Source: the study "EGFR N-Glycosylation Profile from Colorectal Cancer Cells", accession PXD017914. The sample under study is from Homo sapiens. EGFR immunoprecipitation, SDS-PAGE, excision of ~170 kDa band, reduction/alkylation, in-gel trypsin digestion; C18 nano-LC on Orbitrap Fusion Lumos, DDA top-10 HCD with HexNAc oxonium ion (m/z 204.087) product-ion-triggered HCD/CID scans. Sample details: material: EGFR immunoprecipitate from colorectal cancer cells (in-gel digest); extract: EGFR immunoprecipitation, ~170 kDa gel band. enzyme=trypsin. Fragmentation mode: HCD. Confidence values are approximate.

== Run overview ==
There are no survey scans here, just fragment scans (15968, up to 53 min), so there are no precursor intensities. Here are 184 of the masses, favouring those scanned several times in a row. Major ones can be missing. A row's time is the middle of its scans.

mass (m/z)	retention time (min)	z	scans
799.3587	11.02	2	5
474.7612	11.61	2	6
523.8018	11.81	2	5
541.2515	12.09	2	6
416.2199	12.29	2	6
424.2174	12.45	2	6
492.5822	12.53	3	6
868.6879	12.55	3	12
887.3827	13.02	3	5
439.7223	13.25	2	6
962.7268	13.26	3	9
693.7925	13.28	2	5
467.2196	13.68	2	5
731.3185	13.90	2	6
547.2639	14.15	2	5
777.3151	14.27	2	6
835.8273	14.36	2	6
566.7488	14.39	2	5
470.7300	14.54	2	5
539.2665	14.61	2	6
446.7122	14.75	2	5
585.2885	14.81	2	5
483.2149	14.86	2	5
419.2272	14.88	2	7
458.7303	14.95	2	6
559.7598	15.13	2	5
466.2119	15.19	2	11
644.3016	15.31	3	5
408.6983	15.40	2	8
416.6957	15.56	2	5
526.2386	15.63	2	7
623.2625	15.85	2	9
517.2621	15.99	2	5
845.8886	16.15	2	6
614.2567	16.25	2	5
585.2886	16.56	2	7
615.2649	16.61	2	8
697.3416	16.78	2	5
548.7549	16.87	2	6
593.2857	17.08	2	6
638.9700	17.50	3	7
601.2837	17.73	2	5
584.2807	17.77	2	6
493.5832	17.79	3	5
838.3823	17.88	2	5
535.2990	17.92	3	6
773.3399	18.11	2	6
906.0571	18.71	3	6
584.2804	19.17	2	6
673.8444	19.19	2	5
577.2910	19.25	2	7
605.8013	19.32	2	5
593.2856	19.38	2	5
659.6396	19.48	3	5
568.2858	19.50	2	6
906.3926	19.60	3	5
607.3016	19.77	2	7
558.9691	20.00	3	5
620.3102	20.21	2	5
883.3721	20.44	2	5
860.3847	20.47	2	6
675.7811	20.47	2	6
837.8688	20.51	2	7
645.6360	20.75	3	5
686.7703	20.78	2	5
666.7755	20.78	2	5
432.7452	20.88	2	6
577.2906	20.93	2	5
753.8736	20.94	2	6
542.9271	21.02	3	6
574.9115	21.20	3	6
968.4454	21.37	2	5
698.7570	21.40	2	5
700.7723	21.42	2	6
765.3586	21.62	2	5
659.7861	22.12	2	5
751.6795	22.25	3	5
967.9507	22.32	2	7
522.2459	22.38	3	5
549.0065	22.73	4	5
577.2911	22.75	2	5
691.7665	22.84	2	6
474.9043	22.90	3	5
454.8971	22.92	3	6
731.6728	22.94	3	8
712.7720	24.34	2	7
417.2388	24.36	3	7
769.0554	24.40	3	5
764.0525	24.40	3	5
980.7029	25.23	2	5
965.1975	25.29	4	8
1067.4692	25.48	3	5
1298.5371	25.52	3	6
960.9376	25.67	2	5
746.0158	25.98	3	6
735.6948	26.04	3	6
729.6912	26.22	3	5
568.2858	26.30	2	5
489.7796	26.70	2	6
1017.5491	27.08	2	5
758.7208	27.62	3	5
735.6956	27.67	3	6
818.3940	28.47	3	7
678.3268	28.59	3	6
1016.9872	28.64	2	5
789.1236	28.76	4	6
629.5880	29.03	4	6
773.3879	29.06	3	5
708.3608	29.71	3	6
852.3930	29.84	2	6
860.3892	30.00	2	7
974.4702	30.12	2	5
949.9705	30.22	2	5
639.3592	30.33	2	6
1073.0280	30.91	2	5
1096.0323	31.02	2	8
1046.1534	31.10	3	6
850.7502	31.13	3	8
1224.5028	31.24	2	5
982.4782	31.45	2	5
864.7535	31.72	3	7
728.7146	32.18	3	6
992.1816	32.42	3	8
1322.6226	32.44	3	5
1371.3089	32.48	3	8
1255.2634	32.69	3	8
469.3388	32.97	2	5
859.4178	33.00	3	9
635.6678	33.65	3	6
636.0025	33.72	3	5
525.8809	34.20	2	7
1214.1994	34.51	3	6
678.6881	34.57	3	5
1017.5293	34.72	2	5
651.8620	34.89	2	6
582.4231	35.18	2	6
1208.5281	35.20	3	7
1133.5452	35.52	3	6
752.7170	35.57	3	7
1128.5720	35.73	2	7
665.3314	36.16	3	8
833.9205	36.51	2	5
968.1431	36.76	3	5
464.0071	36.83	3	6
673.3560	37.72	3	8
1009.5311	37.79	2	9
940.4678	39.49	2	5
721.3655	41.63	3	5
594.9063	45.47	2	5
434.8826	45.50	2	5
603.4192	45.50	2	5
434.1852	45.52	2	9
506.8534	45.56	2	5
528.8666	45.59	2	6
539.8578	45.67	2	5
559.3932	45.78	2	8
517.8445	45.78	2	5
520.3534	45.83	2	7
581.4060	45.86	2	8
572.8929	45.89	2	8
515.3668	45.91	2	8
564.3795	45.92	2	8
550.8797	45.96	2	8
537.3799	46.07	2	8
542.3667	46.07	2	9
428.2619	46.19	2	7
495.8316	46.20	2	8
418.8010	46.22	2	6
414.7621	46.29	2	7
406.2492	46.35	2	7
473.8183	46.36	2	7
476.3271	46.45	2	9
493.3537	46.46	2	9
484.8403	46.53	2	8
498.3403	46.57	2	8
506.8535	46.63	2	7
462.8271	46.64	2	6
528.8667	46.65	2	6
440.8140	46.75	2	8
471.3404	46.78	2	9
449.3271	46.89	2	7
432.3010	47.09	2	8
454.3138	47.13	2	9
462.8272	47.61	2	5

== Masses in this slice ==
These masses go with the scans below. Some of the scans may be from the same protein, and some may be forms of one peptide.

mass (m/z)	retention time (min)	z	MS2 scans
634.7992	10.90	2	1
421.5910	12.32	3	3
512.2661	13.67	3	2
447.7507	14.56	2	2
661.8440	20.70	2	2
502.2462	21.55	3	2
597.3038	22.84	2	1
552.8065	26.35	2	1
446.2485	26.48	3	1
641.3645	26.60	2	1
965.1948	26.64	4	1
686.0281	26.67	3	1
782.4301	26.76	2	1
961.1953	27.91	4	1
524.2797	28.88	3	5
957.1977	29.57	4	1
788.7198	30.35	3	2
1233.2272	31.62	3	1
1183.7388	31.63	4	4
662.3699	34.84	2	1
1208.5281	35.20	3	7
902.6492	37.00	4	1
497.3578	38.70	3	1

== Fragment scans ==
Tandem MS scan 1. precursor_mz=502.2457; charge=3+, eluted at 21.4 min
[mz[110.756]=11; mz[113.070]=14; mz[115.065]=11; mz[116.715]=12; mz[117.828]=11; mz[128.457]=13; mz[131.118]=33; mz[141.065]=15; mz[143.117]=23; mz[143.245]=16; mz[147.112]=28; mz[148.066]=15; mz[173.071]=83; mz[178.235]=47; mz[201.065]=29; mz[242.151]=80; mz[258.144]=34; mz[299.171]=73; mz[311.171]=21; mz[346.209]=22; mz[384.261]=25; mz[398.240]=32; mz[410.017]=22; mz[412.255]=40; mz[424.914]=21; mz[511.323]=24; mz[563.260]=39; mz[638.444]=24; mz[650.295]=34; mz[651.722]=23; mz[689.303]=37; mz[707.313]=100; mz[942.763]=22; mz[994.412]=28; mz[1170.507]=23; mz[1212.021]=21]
First choice: LQGVVSWGDGC[Carbamidomethyl]AQK
Probability: 90%
Runners-up: none found
Protein: Serine protease 1 (PRSS1, P07477)
Peak annotations: 147.112 is y1; 242.151 is b2; 258.144 is y2-NH3; 299.171 is b3; 346.209 is y3; 398.240 is b4; 563.260 is y5

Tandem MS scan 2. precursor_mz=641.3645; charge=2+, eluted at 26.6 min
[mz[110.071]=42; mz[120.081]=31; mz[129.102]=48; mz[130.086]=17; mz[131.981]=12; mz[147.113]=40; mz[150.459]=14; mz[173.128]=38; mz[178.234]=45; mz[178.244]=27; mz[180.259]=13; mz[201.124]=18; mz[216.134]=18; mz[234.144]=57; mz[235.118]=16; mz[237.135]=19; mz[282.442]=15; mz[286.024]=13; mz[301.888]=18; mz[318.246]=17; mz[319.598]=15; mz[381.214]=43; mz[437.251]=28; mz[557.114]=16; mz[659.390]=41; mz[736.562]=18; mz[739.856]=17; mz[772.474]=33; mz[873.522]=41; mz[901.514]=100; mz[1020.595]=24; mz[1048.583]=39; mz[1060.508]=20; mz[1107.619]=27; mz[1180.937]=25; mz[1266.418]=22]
First choice: FRELIIEFSK
Probability: 99%
Runners-up: none found
Protein: Epidermal growth factor receptor (EGFR, P00533)
Peak annotations: 120.081 is imm(F); 129.102 is y1-H2O; 130.086 is y1-NH3; 147.113 is y1; 216.134 is y2-H2O; 234.144 is y2; 381.214 is y3; 659.390 is b5; 772.474 is b6; 873.522 is a7; 901.514 is b7; 1020.595 is a8; 1048.583 is b8

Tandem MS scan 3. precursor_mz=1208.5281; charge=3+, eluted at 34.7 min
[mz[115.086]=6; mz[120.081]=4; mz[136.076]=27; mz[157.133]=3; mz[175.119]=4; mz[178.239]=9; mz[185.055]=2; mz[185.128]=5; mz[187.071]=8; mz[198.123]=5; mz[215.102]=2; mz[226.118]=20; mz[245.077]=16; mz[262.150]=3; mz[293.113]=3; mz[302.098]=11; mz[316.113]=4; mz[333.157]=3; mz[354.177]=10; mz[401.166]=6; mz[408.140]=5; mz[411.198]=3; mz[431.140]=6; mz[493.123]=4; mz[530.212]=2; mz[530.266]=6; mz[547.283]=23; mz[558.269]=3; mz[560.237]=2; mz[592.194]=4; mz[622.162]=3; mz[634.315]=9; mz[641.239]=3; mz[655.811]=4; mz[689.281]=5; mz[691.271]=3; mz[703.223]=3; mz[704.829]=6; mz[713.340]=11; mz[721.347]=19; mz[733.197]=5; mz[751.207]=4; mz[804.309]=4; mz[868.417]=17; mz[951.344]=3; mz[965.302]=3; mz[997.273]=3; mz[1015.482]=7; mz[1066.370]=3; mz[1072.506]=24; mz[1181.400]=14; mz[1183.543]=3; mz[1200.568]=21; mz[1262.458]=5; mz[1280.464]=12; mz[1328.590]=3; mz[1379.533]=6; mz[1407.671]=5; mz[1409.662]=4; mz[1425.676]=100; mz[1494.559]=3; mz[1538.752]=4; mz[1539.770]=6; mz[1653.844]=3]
First choice: ALMDEEDM[Oxidation]DDVVDADEYLIPQQGFFSSPSTSR
Probability: 99%
Runners-up: none found
Protein: Epidermal growth factor receptor (EGFR, P00533)
Peak annotations: 120.081 is imm(F); 136.076 is imm(Y); 157.133 is a2; 175.119 is y1; 185.128 is b2; 187.071 is DA internal; 198.123 is PQ-CO internal; 215.102 is DV internal; 226.118 is PQ internal; 245.077 is DE internal; 262.150 is y2; 293.113 is EY internal; 302.098 is DAD internal; 316.113 is ADE internal; 333.157 is QGF internal; 354.177 is PQQ internal; 401.166 is VDAD internal; 408.140 is DEY internal; 411.198 is PQQG internal; 431.140 is DADE internal; 493.123 is DM[Oxidation]DD internal; 547.283 is y5; 558.269 is PQQGF internal; 560.237 is b5; 634.315 is y6; 655.811 is y12-H2O²⁺; 689.281 is b6; 704.829 is y13-NH3²⁺; 713.340 is y13²⁺; 721.347 is y7; 804.309 is b7; 868.417 is y8; 951.344 is b8; 1015.482 is y9; 1066.370 is b9; 1072.506 is y10; 1181.400 is b10; 1183.543 is y11-NH3; 1200.568 is y11; 1262.458 is b11-H2O; 1280.464 is b11; 1379.533 is b12; 1407.671 is y13-H2O; 1425.676 is y13; 1494.559 is b13; 1538.752 is y14

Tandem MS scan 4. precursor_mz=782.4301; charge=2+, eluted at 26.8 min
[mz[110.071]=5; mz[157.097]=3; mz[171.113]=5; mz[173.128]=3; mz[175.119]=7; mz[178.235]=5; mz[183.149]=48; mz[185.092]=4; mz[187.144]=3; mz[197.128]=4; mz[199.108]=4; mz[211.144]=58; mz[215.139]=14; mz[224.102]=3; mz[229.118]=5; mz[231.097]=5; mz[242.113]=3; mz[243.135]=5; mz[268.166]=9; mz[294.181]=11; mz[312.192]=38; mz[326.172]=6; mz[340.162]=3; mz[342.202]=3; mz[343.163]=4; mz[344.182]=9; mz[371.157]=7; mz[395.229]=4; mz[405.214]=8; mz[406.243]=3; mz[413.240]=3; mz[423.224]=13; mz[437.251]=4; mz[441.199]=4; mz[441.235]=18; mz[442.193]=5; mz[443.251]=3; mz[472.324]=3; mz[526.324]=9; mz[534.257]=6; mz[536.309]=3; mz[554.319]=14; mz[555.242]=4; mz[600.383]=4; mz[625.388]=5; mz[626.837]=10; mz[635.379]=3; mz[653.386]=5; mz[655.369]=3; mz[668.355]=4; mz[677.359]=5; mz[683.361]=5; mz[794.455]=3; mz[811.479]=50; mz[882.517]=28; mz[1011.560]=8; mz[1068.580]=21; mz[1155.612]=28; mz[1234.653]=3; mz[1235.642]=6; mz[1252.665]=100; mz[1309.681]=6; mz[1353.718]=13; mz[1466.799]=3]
First choice: PLTPSGEAPNQALLR
Probability: 99%
Runners-up: none found
Protein: Epidermal growth factor receptor (EGFR, P00533)
Peak annotations: 157.097 is PS-CO internal; 171.113 is TP-CO internal; 175.119 is y1; 183.149 is a2; 185.092 is PS internal; 187.144 is LT-CO internal; 197.128 is LT-H2O internal; 199.108 is TP internal; 211.144 is b2; 215.139 is LT internal; 224.102 is PSG-H2O internal; 242.113 is PSG internal; 294.181 is b3-H2O; 312.192 is b3; 340.162 is PNQ internal; 343.163 is TPSG internal; 371.157 is PSGE internal; 406.243 is y7²⁺; 442.193 is PSGEA internal; 472.324 is y4; 600.383 is y5; 626.837 is y12²⁺; 668.355 is y13-H2O²⁺; 677.359 is y13²⁺; 794.455 is y7-NH3; 811.479 is y7; 882.517 is y8; 1011.560 is y9; 1068.580 is y10; 1155.612 is y11; 1234.653 is y12-H2O; 1235.642 is y12-NH3; 1252.665 is y12; 1353.718 is y13; 1466.799 is y14

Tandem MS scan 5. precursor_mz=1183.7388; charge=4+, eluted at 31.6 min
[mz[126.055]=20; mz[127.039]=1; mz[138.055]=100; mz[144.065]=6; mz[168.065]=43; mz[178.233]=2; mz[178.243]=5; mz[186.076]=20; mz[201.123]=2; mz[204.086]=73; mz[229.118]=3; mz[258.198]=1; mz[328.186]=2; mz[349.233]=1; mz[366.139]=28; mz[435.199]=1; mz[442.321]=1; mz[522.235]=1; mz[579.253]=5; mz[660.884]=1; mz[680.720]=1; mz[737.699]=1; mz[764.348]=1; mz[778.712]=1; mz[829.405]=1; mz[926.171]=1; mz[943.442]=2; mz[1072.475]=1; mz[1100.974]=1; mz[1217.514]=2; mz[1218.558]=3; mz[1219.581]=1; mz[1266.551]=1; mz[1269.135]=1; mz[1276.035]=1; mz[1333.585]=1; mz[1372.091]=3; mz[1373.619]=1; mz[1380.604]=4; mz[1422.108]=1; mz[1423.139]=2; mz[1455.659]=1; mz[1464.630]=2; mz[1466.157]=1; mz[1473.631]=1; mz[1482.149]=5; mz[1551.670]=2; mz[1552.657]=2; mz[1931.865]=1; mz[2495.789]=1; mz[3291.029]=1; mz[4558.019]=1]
First choice: DIVSSDFLSNMSMDFQNHLGSC[Carbamidomethyl]QK, glycosylated (about 1972 Da of glycan, composition uncertain)
Probability: 90%
Runners-up: none found
Protein: Epidermal growth factor receptor (EGFR, P00533)
Peak annotations: 138.055 is HexNAc fragment oxonium; 144.065 is HexNAc fragment oxonium; 168.065 is HexNAc-2H2O oxonium; 186.076 is HexNAc-H2O oxonium; 201.123 is a2; 204.086 is HexNAc oxonium; 229.118 is b2; 328.186 is b3; 366.139 is HexHexNAc oxonium; 435.199 is y3; 522.235 is y4; 579.253 is y5; 764.348 is b7; 829.405 is y7; 943.442 is y8; 1072.475 is y18²⁺; 1218.558 is y10; 1266.551 is y22²⁺; 1333.585 is y11; 1380.604 is Y0²⁺; 1464.630 is y12; 1482.149 is Y1²⁺; 1551.670 is y13

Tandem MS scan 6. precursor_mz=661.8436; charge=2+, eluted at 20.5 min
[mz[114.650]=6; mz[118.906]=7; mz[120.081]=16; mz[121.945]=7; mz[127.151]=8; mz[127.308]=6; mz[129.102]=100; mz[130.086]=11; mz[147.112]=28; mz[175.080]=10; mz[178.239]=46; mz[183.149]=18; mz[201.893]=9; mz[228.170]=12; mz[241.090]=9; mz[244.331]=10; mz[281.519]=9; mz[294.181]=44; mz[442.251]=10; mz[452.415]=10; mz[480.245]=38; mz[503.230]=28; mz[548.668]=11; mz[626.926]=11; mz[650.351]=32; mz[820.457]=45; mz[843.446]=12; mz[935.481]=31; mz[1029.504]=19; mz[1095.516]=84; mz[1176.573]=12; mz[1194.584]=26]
First choice: KVC[Carbamidomethyl]N[Deamidated]GIGIGEFK
Probability: 99%
Runners-up: none found
Protein: Epidermal growth factor receptor (EGFR, P00533)
Peak annotations: 120.081 is imm(F); 129.102 is y1-H2O; 130.086 is y1-NH3; 147.112 is y1; 228.170 is b2; 294.181 is y2; 480.245 is y4; 503.230 is b4; 650.351 is y6; 820.457 is y8; 843.446 is b8; 935.481 is y9; 1029.504 is b10; 1095.516 is y10; 1176.573 is b11; 1194.584 is y11

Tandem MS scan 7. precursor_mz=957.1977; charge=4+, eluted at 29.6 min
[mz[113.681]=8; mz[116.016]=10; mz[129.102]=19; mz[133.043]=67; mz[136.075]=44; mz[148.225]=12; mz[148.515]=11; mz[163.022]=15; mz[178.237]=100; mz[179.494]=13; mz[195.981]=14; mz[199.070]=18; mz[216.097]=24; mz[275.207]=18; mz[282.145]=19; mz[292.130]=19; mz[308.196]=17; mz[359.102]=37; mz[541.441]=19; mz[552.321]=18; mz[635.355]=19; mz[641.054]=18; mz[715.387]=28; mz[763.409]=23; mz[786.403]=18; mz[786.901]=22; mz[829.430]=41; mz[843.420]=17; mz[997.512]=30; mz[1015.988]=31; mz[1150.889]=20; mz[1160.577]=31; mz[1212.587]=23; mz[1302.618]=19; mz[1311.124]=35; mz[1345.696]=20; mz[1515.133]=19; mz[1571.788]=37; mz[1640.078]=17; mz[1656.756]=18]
First choice: DTC[Carbamidomethyl]PPLMLYNPTTYQMDVNPEGKYSFGATC[Carbamidomethyl]VKK
Probability: 90%
Runners-up: none found
Protein: Epidermal growth factor receptor (EGFR, P00533)
Peak annotations: 129.102 is y1-H2O; 133.043 is imm(C(cam)); 136.075 is imm(Y); 199.070 is b2-H2O; 275.207 is y2; 292.130 is YQ internal; 308.196 is PPL internal; 359.102 is b3-H2O; 552.321 is PPLML internal; 635.355 is y5; 715.387 is PPLMLY internal; 763.409 is y7; 786.403 is y14²⁺; 786.901 is y14²⁺+i; 843.420 is y15²⁺; 997.512 is y9; 1015.988 is y18²⁺; 1160.577 is y10; 1302.618 is y23-NH3²⁺; 1311.124 is y23²⁺; 1345.696 is y12; 1571.788 is y14

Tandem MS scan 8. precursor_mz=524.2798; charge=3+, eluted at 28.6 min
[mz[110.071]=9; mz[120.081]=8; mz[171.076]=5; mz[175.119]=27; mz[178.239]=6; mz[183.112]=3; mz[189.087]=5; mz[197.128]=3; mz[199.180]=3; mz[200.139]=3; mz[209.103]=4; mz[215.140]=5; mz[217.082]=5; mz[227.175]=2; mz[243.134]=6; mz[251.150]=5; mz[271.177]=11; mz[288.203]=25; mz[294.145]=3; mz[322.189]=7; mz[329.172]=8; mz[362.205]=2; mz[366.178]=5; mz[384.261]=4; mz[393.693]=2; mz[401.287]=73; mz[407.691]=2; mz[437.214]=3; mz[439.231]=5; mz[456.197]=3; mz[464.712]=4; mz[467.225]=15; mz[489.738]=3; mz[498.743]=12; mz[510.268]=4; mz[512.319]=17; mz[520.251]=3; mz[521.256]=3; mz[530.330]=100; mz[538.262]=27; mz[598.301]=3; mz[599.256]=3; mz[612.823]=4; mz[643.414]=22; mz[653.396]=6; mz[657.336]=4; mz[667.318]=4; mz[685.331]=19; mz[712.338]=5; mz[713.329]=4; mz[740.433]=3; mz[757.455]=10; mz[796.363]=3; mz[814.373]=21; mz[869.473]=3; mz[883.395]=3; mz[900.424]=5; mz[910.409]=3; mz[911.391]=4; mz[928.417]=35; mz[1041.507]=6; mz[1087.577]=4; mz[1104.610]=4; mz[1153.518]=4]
First choice: TDLHAFENLEIIR
Probability: 99%
Runners-up: none found
Protein: Epidermal growth factor receptor (EGFR, P00533)
Peak annotations: 110.071 is imm(H); 120.081 is imm(F); 175.119 is y1; 189.087 is a2; 199.180 is II-CO internal; 209.103 is HA internal; 215.140 is LE-CO internal; 217.082 is b2; 227.175 is II internal; 243.134 is LE internal; 251.150 is LH internal; 271.177 is y2-NH3; 288.203 is y2; 322.189 is LHA internal; 366.178 is DLH internal; 384.261 is y3-NH3; 401.287 is y3; 407.691 is b7²⁺; 437.214 is DLHA internal; 439.231 is a4; 456.197 is b8-NH3²⁺; 464.712 is b8²⁺; 467.225 is b4; 510.268 is a5; 512.319 is y4-H2O; 520.251 is b5-H2O; 521.256 is b9²⁺; 530.330 is y4; 538.262 is b5; 612.823 is y10-NH3²⁺; 643.414 is y5; 657.336 is a6; 667.318 is b6-H2O; 685.331 is b6; 740.433 is y6-NH3; 757.455 is y6; 796.363 is b7-H2O; 814.373 is b7; 869.473 is y7-NH3; 900.424 is a8; 910.409 is b8-H2O; 911.391 is b8-NH3; 928.417 is b8; 1041.507 is b9; 1087.577 is y9-NH3; 1104.610 is y9; 1153.518 is b10-NH3

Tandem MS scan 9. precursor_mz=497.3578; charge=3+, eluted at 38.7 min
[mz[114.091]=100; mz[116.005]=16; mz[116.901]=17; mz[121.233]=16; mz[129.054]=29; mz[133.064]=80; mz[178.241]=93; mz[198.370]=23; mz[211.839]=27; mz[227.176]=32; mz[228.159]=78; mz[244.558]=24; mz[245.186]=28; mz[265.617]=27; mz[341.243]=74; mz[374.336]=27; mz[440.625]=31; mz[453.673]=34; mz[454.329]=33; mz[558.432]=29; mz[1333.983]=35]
First choice: IILLKPIIKVLPK at M+2
Probability: 25%
Runners-up: none found
Protein: Cytoskeleton-associated protein 5 (CKAP5, Q14008), if the peptide is right
Peak annotations: 227.176 is b2; 454.329 is y8²⁺

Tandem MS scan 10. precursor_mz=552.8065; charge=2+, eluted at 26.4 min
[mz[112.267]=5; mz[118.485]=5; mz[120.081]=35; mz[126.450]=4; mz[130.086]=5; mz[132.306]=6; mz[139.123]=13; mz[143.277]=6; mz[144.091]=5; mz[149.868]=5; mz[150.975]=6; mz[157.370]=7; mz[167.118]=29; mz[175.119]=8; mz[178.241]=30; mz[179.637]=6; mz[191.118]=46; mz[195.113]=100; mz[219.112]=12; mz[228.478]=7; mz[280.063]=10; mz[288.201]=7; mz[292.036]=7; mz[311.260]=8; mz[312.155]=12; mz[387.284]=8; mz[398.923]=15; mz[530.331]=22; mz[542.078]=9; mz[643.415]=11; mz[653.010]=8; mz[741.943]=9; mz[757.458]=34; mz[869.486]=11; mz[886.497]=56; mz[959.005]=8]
Compared with scan 8, the neutral mass is about 466.22 Da lighter. The peaks in common include that scan's y1, y2, y4, y5 and y6. Shifted by that mass: scan 8's b6 to 219.112 (b2 here).
First choice: AFENLEIIR
Probability: 99%
Runners-up: none found
Protein: Epidermal growth factor receptor (EGFR, P00533)
Peak annotations: 120.081 is imm(F); 175.119 is y1; 191.118 is a2; 219.112 is b2; 288.201 is y2; 530.331 is y4; 643.415 is y5; 757.458 is y6; 886.497 is y7

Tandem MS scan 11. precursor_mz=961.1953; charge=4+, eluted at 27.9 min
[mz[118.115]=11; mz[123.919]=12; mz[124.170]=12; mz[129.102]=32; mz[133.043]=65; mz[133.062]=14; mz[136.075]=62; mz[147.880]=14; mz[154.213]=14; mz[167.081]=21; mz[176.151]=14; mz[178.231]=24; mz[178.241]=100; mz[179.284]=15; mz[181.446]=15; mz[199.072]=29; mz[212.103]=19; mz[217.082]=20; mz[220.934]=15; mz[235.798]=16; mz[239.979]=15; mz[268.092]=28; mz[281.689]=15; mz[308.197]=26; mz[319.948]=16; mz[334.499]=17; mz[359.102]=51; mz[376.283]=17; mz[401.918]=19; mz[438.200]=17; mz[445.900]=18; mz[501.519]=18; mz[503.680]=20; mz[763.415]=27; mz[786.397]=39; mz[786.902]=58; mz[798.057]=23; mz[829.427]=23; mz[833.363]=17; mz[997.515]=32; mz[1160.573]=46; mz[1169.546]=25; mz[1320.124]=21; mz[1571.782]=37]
Relative to scan 7, the neutral mass is about 15.99 Da heavier. The peaks in common include scan 7's y7, y9, y10, y14 and y14²⁺.
First choice: DTC[Carbamidomethyl]PPLMLYNPTTYQM[Oxidation]DVNPEGKYSFGATC[Carbamidomethyl]VKK
Probability: 55%
Runners-up: DTC[Carbamidomethyl]PPLM[Oxidation]LYNPTTYQMDVNPEGKYSFGATC[Carbamidomethyl]VKK 5%
The site of the modification is ambiguous.
Protein: Epidermal growth factor receptor (EGFR, P00533), if the peptide is right
Peak annotations (best match): 129.102 is y1-H2O; 133.043 is imm(C(cam)); 136.075 is imm(Y); 199.072 is b2-H2O; 217.082 is b2; 308.197 is PPL internal; 359.102 is b3-H2O; 763.415 is y7; 786.397 is y14²⁺; 786.902 is y14²⁺+i; 997.515 is y9; 1160.573 is y10; 1169.546 is y20²⁺; 1571.782 is y14

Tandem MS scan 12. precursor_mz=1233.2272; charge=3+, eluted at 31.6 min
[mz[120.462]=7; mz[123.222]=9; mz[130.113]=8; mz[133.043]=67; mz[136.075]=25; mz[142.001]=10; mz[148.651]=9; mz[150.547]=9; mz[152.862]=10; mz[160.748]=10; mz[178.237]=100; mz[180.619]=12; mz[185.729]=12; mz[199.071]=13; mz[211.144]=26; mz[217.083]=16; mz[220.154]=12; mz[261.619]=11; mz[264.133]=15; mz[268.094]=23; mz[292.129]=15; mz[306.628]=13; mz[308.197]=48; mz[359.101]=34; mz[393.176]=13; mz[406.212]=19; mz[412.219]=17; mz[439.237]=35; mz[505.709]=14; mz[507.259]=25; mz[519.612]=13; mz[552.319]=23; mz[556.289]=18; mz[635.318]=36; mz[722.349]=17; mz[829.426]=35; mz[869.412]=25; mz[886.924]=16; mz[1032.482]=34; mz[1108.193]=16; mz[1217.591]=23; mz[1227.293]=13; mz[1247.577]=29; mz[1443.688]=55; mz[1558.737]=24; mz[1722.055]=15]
Relative to scan 7, the neutral mass is about 128.10 Da lighter. Moved by the same mass: scan 7's y5 to 507.259 (y4 here), y7 to 635.318 (y6 here), y9 to 869.412 (y8 here), y10 to 1032.482 (y9 here), y12 to 1217.591 (y11 here).
First choice: DTC[Carbamidomethyl]PPLMLYNPTTYQMDVNPEGKYSFGATC[Carbamidomethyl]VK
Probability: 90%
Runners-up: none found
Protein: Epidermal growth factor receptor (EGFR, P00533)
Peak annotations: 133.043 is imm(C(cam)); 136.075 is imm(Y); 199.071 is b2-H2O; 217.083 is b2; 292.129 is SFG internal; 308.197 is PPL internal; 359.101 is b3-H2O; 393.176 is TYQ internal; 406.212 is y3; 412.219 is PEGK internal; 439.237 is PPLM internal; 507.259 is y4; 552.319 is PPLML internal; 635.318 is y6; 722.349 is y13²⁺; 869.412 is y8; 1032.482 is y9; 1217.591 is y11; 1443.688 is y13

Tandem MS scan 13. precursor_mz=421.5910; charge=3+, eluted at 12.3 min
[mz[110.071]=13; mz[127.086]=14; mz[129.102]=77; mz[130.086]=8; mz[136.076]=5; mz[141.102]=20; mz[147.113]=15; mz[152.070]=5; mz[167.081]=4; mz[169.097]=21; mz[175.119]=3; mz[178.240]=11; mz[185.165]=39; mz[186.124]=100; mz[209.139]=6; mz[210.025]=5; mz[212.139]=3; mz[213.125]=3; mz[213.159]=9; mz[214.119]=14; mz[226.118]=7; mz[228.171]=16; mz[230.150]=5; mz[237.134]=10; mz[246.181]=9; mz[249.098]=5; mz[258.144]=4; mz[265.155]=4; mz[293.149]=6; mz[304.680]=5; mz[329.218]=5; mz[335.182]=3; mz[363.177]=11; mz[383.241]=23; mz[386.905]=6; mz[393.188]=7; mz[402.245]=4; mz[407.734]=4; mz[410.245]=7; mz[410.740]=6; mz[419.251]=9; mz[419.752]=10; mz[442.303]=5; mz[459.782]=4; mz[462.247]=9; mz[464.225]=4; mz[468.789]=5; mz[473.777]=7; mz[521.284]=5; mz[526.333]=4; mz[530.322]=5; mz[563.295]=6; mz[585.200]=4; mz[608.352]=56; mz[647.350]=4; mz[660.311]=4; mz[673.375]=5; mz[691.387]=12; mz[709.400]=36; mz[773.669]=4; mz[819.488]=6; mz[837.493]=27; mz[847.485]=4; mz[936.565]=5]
First choice: NVLVKTPQHVK
Probability: 99%
Runners-up: none found
Protein: Epidermal growth factor receptor (EGFR, P00533)
Peak annotations: 110.071 is imm(H); 129.102 is y1-H2O; 130.086 is y1-NH3; 147.113 is y1; 185.165 is VL-CO internal; 186.124 is a2; 209.139 is HV-CO internal; 212.139 is KT-H2O internal; 213.159 is VL internal; 214.119 is b2; 226.118 is PQ internal; 228.171 is y2-H2O; 230.150 is KT internal; 237.134 is HV internal; 246.181 is y2; 304.680 is y5²⁺; 329.218 is VKT internal; 363.177 is PQH internal; 383.241 is y3; 410.245 is y7-H2O²⁺; 410.740 is y7-NH3²⁺; 419.251 is y7²⁺; 442.303 is LVKT internal; 459.782 is y8-H2O²⁺; 462.247 is PQHV internal; 464.225 is TPQH internal; 468.789 is y8²⁺; 608.352 is y5; 691.387 is y6-H2O; 709.400 is y6; 819.488 is y7-H2O; 837.493 is y7; 936.565 is y8

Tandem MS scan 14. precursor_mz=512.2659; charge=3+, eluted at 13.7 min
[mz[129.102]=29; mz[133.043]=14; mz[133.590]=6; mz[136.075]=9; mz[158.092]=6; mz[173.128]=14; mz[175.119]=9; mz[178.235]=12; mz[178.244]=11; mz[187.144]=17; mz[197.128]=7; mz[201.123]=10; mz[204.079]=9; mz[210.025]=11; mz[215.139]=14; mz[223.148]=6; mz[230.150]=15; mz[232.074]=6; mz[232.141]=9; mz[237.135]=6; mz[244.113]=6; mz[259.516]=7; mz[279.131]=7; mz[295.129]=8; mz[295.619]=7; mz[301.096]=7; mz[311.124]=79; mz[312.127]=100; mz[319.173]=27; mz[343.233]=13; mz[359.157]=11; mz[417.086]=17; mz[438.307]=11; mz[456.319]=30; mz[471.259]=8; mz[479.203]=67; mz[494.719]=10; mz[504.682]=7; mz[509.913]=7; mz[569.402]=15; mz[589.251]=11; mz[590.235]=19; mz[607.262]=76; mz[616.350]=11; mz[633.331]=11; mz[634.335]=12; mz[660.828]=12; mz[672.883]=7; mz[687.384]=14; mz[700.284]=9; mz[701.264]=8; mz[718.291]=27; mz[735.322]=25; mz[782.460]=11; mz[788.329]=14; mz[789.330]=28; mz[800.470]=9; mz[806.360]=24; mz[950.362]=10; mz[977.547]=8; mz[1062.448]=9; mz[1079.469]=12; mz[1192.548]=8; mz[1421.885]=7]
First choice: LTKIIC[Carbamidomethyl]AQQC[Carbamidomethyl]SGR
Probability: 99%
Runners-up: none found
Protein: Epidermal growth factor receptor (EGFR, P00533)
Peak annotations: 133.043 is imm(C(cam)); 158.092 is y1-NH3; 175.119 is y1; 187.144 is a2; 197.128 is b2-H2O; 204.079 is C[Carbamidomethyl]A-CO internal; 215.139 is b2; 230.150 is TK internal; 232.074 is C[Carbamidomethyl]A internal; 232.141 is y2; 295.129 is y5-H2O²⁺; 295.619 is y5-NH3²⁺; 319.173 is y3; 343.233 is b3; 359.157 is y6-H2O²⁺; 438.307 is b4-H2O; 456.319 is b4; 479.203 is y4; 569.402 is b5; 589.251 is y5-H2O; 590.235 is y5-NH3; 607.262 is y5; 660.828 is y11²⁺; 718.291 is y6-NH3; 735.322 is y6; 782.460 is b7-H2O; 789.330 is y7-NH3; 800.470 is b7; 806.360 is y7; 1062.448 is y9-NH3; 1079.469 is y9; 1192.548 is y10

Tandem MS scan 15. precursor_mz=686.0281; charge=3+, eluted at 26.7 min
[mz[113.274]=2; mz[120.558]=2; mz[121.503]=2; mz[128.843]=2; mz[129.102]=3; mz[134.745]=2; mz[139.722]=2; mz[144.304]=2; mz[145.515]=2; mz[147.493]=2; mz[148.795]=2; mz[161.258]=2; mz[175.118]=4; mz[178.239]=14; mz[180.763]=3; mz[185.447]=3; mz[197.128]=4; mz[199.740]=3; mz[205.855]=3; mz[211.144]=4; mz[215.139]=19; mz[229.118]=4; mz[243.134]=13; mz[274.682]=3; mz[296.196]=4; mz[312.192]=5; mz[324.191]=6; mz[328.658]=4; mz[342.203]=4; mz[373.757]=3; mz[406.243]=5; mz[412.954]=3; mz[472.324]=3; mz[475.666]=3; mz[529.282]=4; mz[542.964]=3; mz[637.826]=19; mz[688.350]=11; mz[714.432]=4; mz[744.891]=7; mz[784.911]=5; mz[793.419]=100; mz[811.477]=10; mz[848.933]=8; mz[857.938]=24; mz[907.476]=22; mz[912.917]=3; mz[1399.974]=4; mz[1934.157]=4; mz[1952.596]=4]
Against scan 4, this peptide measures about 492.22 Da heavier. Shared peaks include that scan's y1, y4, y7 and y7²⁺.
First choice: ELVEPLTPSGEAPNQALLR, carrying a sodium ion in place of a proton (+21.982 Da) at an undetermined site
Probability: 90%
Runners-up: none found
Protein: Epidermal growth factor receptor (EGFR, P00533)
Peak annotations: 175.118 is y1; 211.144 is PL internal; 215.139 is a2; 229.118 is VE internal; 243.134 is b2; 312.192 is PLT internal; 324.191 is b3-H2O; 342.203 is b3; 406.243 is y7²⁺; 472.324 is y4; 637.826 is y12²⁺; 688.350 is y13²⁺; 714.432 is y6; 744.891 is y14²⁺; 784.911 is y15-NH3²⁺; 793.419 is y15²⁺; 811.477 is y7; 848.933 is y16-H2O²⁺; 857.938 is y16²⁺; 907.476 is y17²⁺

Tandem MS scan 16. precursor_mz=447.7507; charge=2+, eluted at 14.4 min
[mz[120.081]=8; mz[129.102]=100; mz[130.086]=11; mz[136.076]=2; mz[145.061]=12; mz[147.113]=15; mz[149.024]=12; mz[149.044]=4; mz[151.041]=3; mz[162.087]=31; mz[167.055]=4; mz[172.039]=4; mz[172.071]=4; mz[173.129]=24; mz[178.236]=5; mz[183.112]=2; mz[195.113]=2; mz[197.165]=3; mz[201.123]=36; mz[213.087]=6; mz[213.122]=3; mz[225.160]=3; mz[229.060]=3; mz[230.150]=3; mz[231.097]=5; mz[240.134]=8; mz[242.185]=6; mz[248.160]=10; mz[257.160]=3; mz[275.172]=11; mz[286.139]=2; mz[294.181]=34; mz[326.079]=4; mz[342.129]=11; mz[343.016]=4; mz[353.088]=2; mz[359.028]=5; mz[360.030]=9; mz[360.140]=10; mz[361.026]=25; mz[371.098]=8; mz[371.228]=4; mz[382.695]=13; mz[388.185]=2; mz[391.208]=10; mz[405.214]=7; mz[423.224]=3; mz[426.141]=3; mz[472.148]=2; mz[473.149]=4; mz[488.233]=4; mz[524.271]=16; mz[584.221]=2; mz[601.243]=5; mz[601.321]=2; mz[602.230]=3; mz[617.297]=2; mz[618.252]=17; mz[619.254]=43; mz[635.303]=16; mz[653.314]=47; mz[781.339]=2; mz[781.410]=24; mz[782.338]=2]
First choice: LKETEFK
Probability: 99%
Runners-up: none found
Protein: Epidermal growth factor receptor (EGFR, P00533) (or a close relative)
Peak annotations: 120.081 is imm(F); 129.102 is y1-H2O; 130.086 is y1-NH3; 147.113 is y1; 225.160 is b2-NH3; 242.185 is b2; 294.181 is y2; 342.129 is ETE-H2O internal; 360.140 is ETE internal; 371.228 is b3; 382.695 is y6-NH3²⁺; 391.208 is y6²⁺; 405.214 is y3-H2O; 423.224 is y3; 488.233 is KETE internal; 524.271 is y4; 601.321 is b5; 635.303 is y5-H2O; 653.314 is y5; 781.410 is y6

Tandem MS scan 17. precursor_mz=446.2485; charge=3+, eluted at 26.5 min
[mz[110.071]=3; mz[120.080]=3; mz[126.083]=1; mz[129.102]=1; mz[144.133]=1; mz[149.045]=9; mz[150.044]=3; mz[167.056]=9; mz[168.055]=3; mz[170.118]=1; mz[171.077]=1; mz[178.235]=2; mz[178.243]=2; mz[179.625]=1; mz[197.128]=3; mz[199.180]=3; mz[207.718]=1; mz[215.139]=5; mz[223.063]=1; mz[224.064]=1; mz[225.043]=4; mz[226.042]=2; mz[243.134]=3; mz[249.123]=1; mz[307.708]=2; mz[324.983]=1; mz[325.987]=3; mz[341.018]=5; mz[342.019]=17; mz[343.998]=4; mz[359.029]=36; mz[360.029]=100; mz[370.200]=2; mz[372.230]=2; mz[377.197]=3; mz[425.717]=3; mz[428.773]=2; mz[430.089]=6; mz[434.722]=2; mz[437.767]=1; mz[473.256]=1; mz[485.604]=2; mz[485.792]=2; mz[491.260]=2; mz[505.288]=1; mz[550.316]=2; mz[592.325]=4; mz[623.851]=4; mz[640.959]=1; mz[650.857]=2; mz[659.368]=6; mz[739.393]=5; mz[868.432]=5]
First choice: ELIIEFSKMAR
Probability: 90%
Runners-up: none found
Protein: Epidermal growth factor receptor (EGFR, P00533)
Peak annotations: 120.080 is imm(F); 215.139 is a2; 243.134 is b2; 370.200 is y6²⁺; 377.197 is y3; 425.717 is y7-H2O²⁺; 434.722 is y7²⁺; 491.260 is y8²⁺; 505.288 is y4; 592.325 is y5; 739.393 is y6; 868.432 is y7

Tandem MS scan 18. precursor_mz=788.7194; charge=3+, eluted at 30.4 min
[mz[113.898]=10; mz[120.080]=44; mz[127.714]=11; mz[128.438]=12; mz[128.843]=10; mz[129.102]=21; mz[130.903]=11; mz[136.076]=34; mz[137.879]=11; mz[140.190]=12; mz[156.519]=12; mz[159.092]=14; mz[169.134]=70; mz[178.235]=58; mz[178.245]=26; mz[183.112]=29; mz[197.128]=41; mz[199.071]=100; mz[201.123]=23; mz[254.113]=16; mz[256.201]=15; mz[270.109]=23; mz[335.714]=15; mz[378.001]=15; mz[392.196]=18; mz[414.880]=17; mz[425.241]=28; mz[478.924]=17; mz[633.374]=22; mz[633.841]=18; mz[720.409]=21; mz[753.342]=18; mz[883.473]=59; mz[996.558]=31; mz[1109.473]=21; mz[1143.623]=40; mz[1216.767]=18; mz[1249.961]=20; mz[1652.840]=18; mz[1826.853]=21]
First choice: DTAPVLDSDGSYFIYSKLNMK
Probability: 90%
Runners-up: none found
Peak annotations: 120.080 is imm(F); 129.102 is y1-H2O; 136.076 is imm(Y); 199.071 is b2-H2O; 270.109 is b3-H2O; 392.196 is y3; 425.241 is PVLD internal; 633.374 is y5; 720.409 is y6; 883.473 is y7; 996.558 is y8; 1143.623 is y9

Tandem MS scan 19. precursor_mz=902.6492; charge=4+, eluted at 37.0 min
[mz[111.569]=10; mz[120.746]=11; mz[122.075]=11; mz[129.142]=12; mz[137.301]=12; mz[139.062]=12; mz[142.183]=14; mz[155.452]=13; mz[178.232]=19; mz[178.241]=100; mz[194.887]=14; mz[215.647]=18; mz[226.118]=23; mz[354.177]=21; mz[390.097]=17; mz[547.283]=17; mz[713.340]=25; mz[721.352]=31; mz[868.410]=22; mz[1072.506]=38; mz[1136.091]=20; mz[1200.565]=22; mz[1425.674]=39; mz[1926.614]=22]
Relative to scan 3, the neutral mass is about 15.99 Da lighter. Recurring here: that scan's y5, y7, y8, y10, y11, y13 and y13²⁺.
First choice: ALMDEEDMDDVVDADEYLIPQQGFFSSPSTSR
Probability: 60%
Runners-up: none found
Protein: Epidermal growth factor receptor (EGFR, P00533), if the peptide is right
Peak annotations: 354.177 is PQQ internal; 547.283 is y5; 713.340 is y13²⁺; 721.352 is y7; 868.410 is y8; 1072.506 is y10; 1200.565 is y11; 1425.674 is y13

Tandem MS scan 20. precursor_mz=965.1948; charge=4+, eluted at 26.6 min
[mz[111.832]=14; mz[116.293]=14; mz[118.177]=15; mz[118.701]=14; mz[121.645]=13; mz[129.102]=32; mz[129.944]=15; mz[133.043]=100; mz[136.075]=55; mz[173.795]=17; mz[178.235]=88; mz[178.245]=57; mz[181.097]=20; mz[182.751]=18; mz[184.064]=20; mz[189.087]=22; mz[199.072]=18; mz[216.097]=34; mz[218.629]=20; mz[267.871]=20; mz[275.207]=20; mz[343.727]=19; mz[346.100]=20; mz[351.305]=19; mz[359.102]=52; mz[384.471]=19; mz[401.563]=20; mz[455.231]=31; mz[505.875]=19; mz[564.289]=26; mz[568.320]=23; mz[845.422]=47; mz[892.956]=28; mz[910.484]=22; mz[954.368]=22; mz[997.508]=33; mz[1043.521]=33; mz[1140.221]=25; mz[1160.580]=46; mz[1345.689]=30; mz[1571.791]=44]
Relative to scan 7, the neutral mass is about 31.99 Da heavier. Shared peaks include scan 7's y2, y9, y10, y12 and y14.
First choice: DTC[Carbamidomethyl]PPLM[Oxidation]LYNPTTYQM[Oxidation]DVNPEGKYSFGATC[Carbamidomethyl]VKK
Probability: 60%
Runners-up: none found
Protein: Epidermal growth factor receptor (EGFR, P00533), if the peptide is right
Peak annotations: 129.102 is y1-H2O; 133.043 is imm(C(cam)); 136.075 is imm(Y); 189.087 is a2; 199.072 is b2-H2O; 275.207 is y2; 359.102 is b3-H2O; 455.231 is PPLM[Oxidation] internal; 568.320 is PPLM[Oxidation]L internal; 892.956 is y16²⁺; 910.484 is y8; 997.508 is y9; 1160.580 is y10; 1345.689 is y12; 1571.791 is y14

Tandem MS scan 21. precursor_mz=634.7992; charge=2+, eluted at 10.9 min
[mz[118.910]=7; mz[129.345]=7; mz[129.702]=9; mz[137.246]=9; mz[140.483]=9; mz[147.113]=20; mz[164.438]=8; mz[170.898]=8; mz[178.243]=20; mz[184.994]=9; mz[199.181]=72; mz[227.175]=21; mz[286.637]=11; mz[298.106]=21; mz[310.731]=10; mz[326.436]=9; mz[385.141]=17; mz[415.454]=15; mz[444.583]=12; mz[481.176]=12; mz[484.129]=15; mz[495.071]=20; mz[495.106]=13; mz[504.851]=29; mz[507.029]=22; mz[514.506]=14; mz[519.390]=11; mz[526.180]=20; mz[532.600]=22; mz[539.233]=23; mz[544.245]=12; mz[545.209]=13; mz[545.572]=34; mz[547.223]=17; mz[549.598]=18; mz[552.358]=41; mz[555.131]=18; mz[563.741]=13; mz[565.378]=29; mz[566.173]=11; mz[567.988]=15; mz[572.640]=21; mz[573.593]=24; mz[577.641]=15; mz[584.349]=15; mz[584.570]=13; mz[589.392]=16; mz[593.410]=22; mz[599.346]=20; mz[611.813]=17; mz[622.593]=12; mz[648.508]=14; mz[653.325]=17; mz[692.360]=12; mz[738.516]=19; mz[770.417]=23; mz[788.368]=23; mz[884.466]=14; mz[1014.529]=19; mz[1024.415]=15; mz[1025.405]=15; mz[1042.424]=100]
First choice: IISNRGENSC[Trioxidation]K
Probability: 85%
Runners-up: none found
Protein: Epidermal growth factor receptor (EGFR, P00533)
Peak annotations: 147.113 is y1; 199.181 is a2; 227.175 is b2; 298.106 is y2; 385.141 is y3; 481.176 is y4-H2O; 584.349 is b5; 770.417 is b7; 884.466 is b8; 1024.415 is y9-H2O; 1025.405 is y9-NH3; 1042.424 is y9

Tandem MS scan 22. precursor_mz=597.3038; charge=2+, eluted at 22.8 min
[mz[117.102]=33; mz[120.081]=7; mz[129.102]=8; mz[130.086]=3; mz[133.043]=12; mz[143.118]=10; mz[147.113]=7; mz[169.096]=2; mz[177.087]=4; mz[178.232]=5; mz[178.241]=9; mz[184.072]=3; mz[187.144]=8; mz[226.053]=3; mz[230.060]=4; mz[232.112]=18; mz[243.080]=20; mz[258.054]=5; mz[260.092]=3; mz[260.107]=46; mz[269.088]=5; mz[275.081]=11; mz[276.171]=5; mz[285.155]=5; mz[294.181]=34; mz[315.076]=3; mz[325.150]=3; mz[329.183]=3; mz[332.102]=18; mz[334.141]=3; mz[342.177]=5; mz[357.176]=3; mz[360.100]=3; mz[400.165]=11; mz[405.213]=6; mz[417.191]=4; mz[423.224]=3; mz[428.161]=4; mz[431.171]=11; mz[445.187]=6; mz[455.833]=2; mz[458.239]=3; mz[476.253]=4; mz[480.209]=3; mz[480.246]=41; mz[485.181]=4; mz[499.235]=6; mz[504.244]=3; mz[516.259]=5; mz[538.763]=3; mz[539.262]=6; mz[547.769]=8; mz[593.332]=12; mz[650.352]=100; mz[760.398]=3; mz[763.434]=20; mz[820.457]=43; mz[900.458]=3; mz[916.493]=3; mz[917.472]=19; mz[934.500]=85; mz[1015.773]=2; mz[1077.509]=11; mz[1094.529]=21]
Against scan 6, this peptide measures about 129.08 Da lighter. The peaks in common include that scan's y1, y2, y4, y6 and y8.
First choice: VC[Carbamidomethyl]NGIGIGEFK
Probability: 99%
Runners-up: none found
Protein: Epidermal growth factor receptor (EGFR, P00533)
Peak annotations: 120.081 is imm(F); 129.102 is y1-H2O; 130.086 is y1-NH3; 133.043 is imm(C(cam)); 147.113 is y1; 232.112 is a2; 260.107 is b2; 275.081 is C[Carbamidomethyl]N internal; 276.171 is y2-H2O; 285.155 is NGI internal; 294.181 is y2; 332.102 is C[Carbamidomethyl]NG internal; 334.141 is GEF internal; 342.177 is NGIG internal; 357.176 is GIGE internal; 405.213 is y3-H2O; 423.224 is y3; 431.171 is b4; 445.187 is C[Carbamidomethyl]NGI internal; 480.246 is y4; 538.763 is y10-H2O²⁺; 547.769 is y10²⁺; 593.332 is y5; 650.352 is y6; 763.434 is y7; 820.457 is y8; 916.493 is y9-H2O; 917.472 is y9-NH3; 934.500 is y9; 1077.509 is y10-NH3; 1094.529 is y10

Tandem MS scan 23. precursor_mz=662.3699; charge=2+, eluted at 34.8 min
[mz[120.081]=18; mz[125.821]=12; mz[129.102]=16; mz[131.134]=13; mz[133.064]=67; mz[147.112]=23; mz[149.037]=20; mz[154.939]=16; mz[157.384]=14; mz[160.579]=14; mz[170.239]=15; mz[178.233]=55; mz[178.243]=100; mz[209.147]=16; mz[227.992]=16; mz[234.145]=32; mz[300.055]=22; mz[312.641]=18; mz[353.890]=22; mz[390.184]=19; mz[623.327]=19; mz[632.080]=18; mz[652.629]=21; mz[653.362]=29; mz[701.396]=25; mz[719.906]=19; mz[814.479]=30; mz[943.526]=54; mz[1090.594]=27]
First choice: [Acetyl]-FRELIIEFSK
Probability: 45%
Runners-up: none found
Protein: Epidermal growth factor receptor (EGFR, P00533), if the peptide is right
Peak annotations: 120.081 is imm(F); 129.102 is y1-H2O; 147.112 is y1; 234.145 is y2; 653.362 is parent-H2O²⁺; 701.396 is b5; 814.479 is b6; 943.526 is b7; 1090.594 is b8

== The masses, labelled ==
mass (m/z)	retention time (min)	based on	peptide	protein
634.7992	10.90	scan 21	IISNRGENSC[Trioxidation]K	EGFR
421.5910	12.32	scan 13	NVLVKTPQHVK	EGFR
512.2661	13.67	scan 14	LTKIIC[Carbamidomethyl]AQQC[Carbamidomethyl]SGR	EGFR
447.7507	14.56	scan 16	LKETEFK	EGFR (or a close relative)
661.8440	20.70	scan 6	KVC[Carbamidomethyl]N[Deamidated]GIGIGEFK	EGFR
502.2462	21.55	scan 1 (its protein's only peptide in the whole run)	LQGVVSWGDGC[Carbamidomethyl]AQK	PRSS1 (rests on one peptide)
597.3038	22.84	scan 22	VC[Carbamidomethyl]NGIGIGEFK	EGFR
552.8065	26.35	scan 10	AFENLEIIR	EGFR
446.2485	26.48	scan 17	ELIIEFSKMAR	EGFR
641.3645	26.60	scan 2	FRELIIEFSK	EGFR
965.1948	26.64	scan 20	DTC[Carbamidomethyl]PPLM[Oxidation]LYNPTTYQM[Oxidation]DVNPEGKYSFGATC[Carbamidomethyl]VKK (uncertain)	EGFR, if the peptide is right
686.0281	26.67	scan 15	ELVEPLTPSGEAPNQALLR and a sodium ion in place of a proton (+21.982 Da), position not fixed by the fragments	EGFR
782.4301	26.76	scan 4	PLTPSGEAPNQALLR	EGFR
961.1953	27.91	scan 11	DTC[Carbamidomethyl]PPLMLYNPTTYQM[Oxidation]DVNPEGKYSFGATC[Carbamidomethyl]VKK (uncertain)	EGFR, if the peptide is right
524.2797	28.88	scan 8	TDLHAFENLEIIR	EGFR
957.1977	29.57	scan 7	DTC[Carbamidomethyl]PPLMLYNPTTYQMDVNPEGKYSFGATC[Carbamidomethyl]VKK	EGFR
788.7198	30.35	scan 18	DTAPVLDSDGSYFIYSKLNMK	-
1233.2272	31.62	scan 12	DTC[Carbamidomethyl]PPLMLYNPTTYQMDVNPEGKYSFGATC[Carbamidomethyl]VK	EGFR
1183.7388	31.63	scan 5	DIVSSDFLSNMSMDFQNHLGSC[Carbamidomethyl]QK plus an N-glycan near 1972 Da; its composition is open	EGFR
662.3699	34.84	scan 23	[Acetyl]-FRELIIEFSK (only a guess)	EGFR, if the peptide is right
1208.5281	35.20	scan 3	ALMDEEDM[Oxidation]DDVVDADEYLIPQQGFFSSPSTSR	EGFR
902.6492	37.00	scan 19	ALMDEEDMDDVVDADEYLIPQQGFFSSPSTSR (uncertain)	EGFR, if the peptide is right
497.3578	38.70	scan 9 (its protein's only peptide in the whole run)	IILLKPIIKVLPK at M+2 (only a guess)	CKAP5, if the peptide is right (rests on one peptide)

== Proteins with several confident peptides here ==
- Scans 2, 3, 4, 5, 6, 7, 8, 10, 12, 13, 14, 15, 16, 17, 21 and 22: 16 peptides of Epidermal growth factor receptor (EGFR, P00533). These scans cover residues 166-189, 210-222, 262-294, 335-346, 415-427, 490-500, 687-705, 707-713, 842-852, 961-973 and 1000-1031 of its 1210 residues. 1 of the peptides could also come from a close relative. Scans 11, 19, 20 and 23 may belong here too.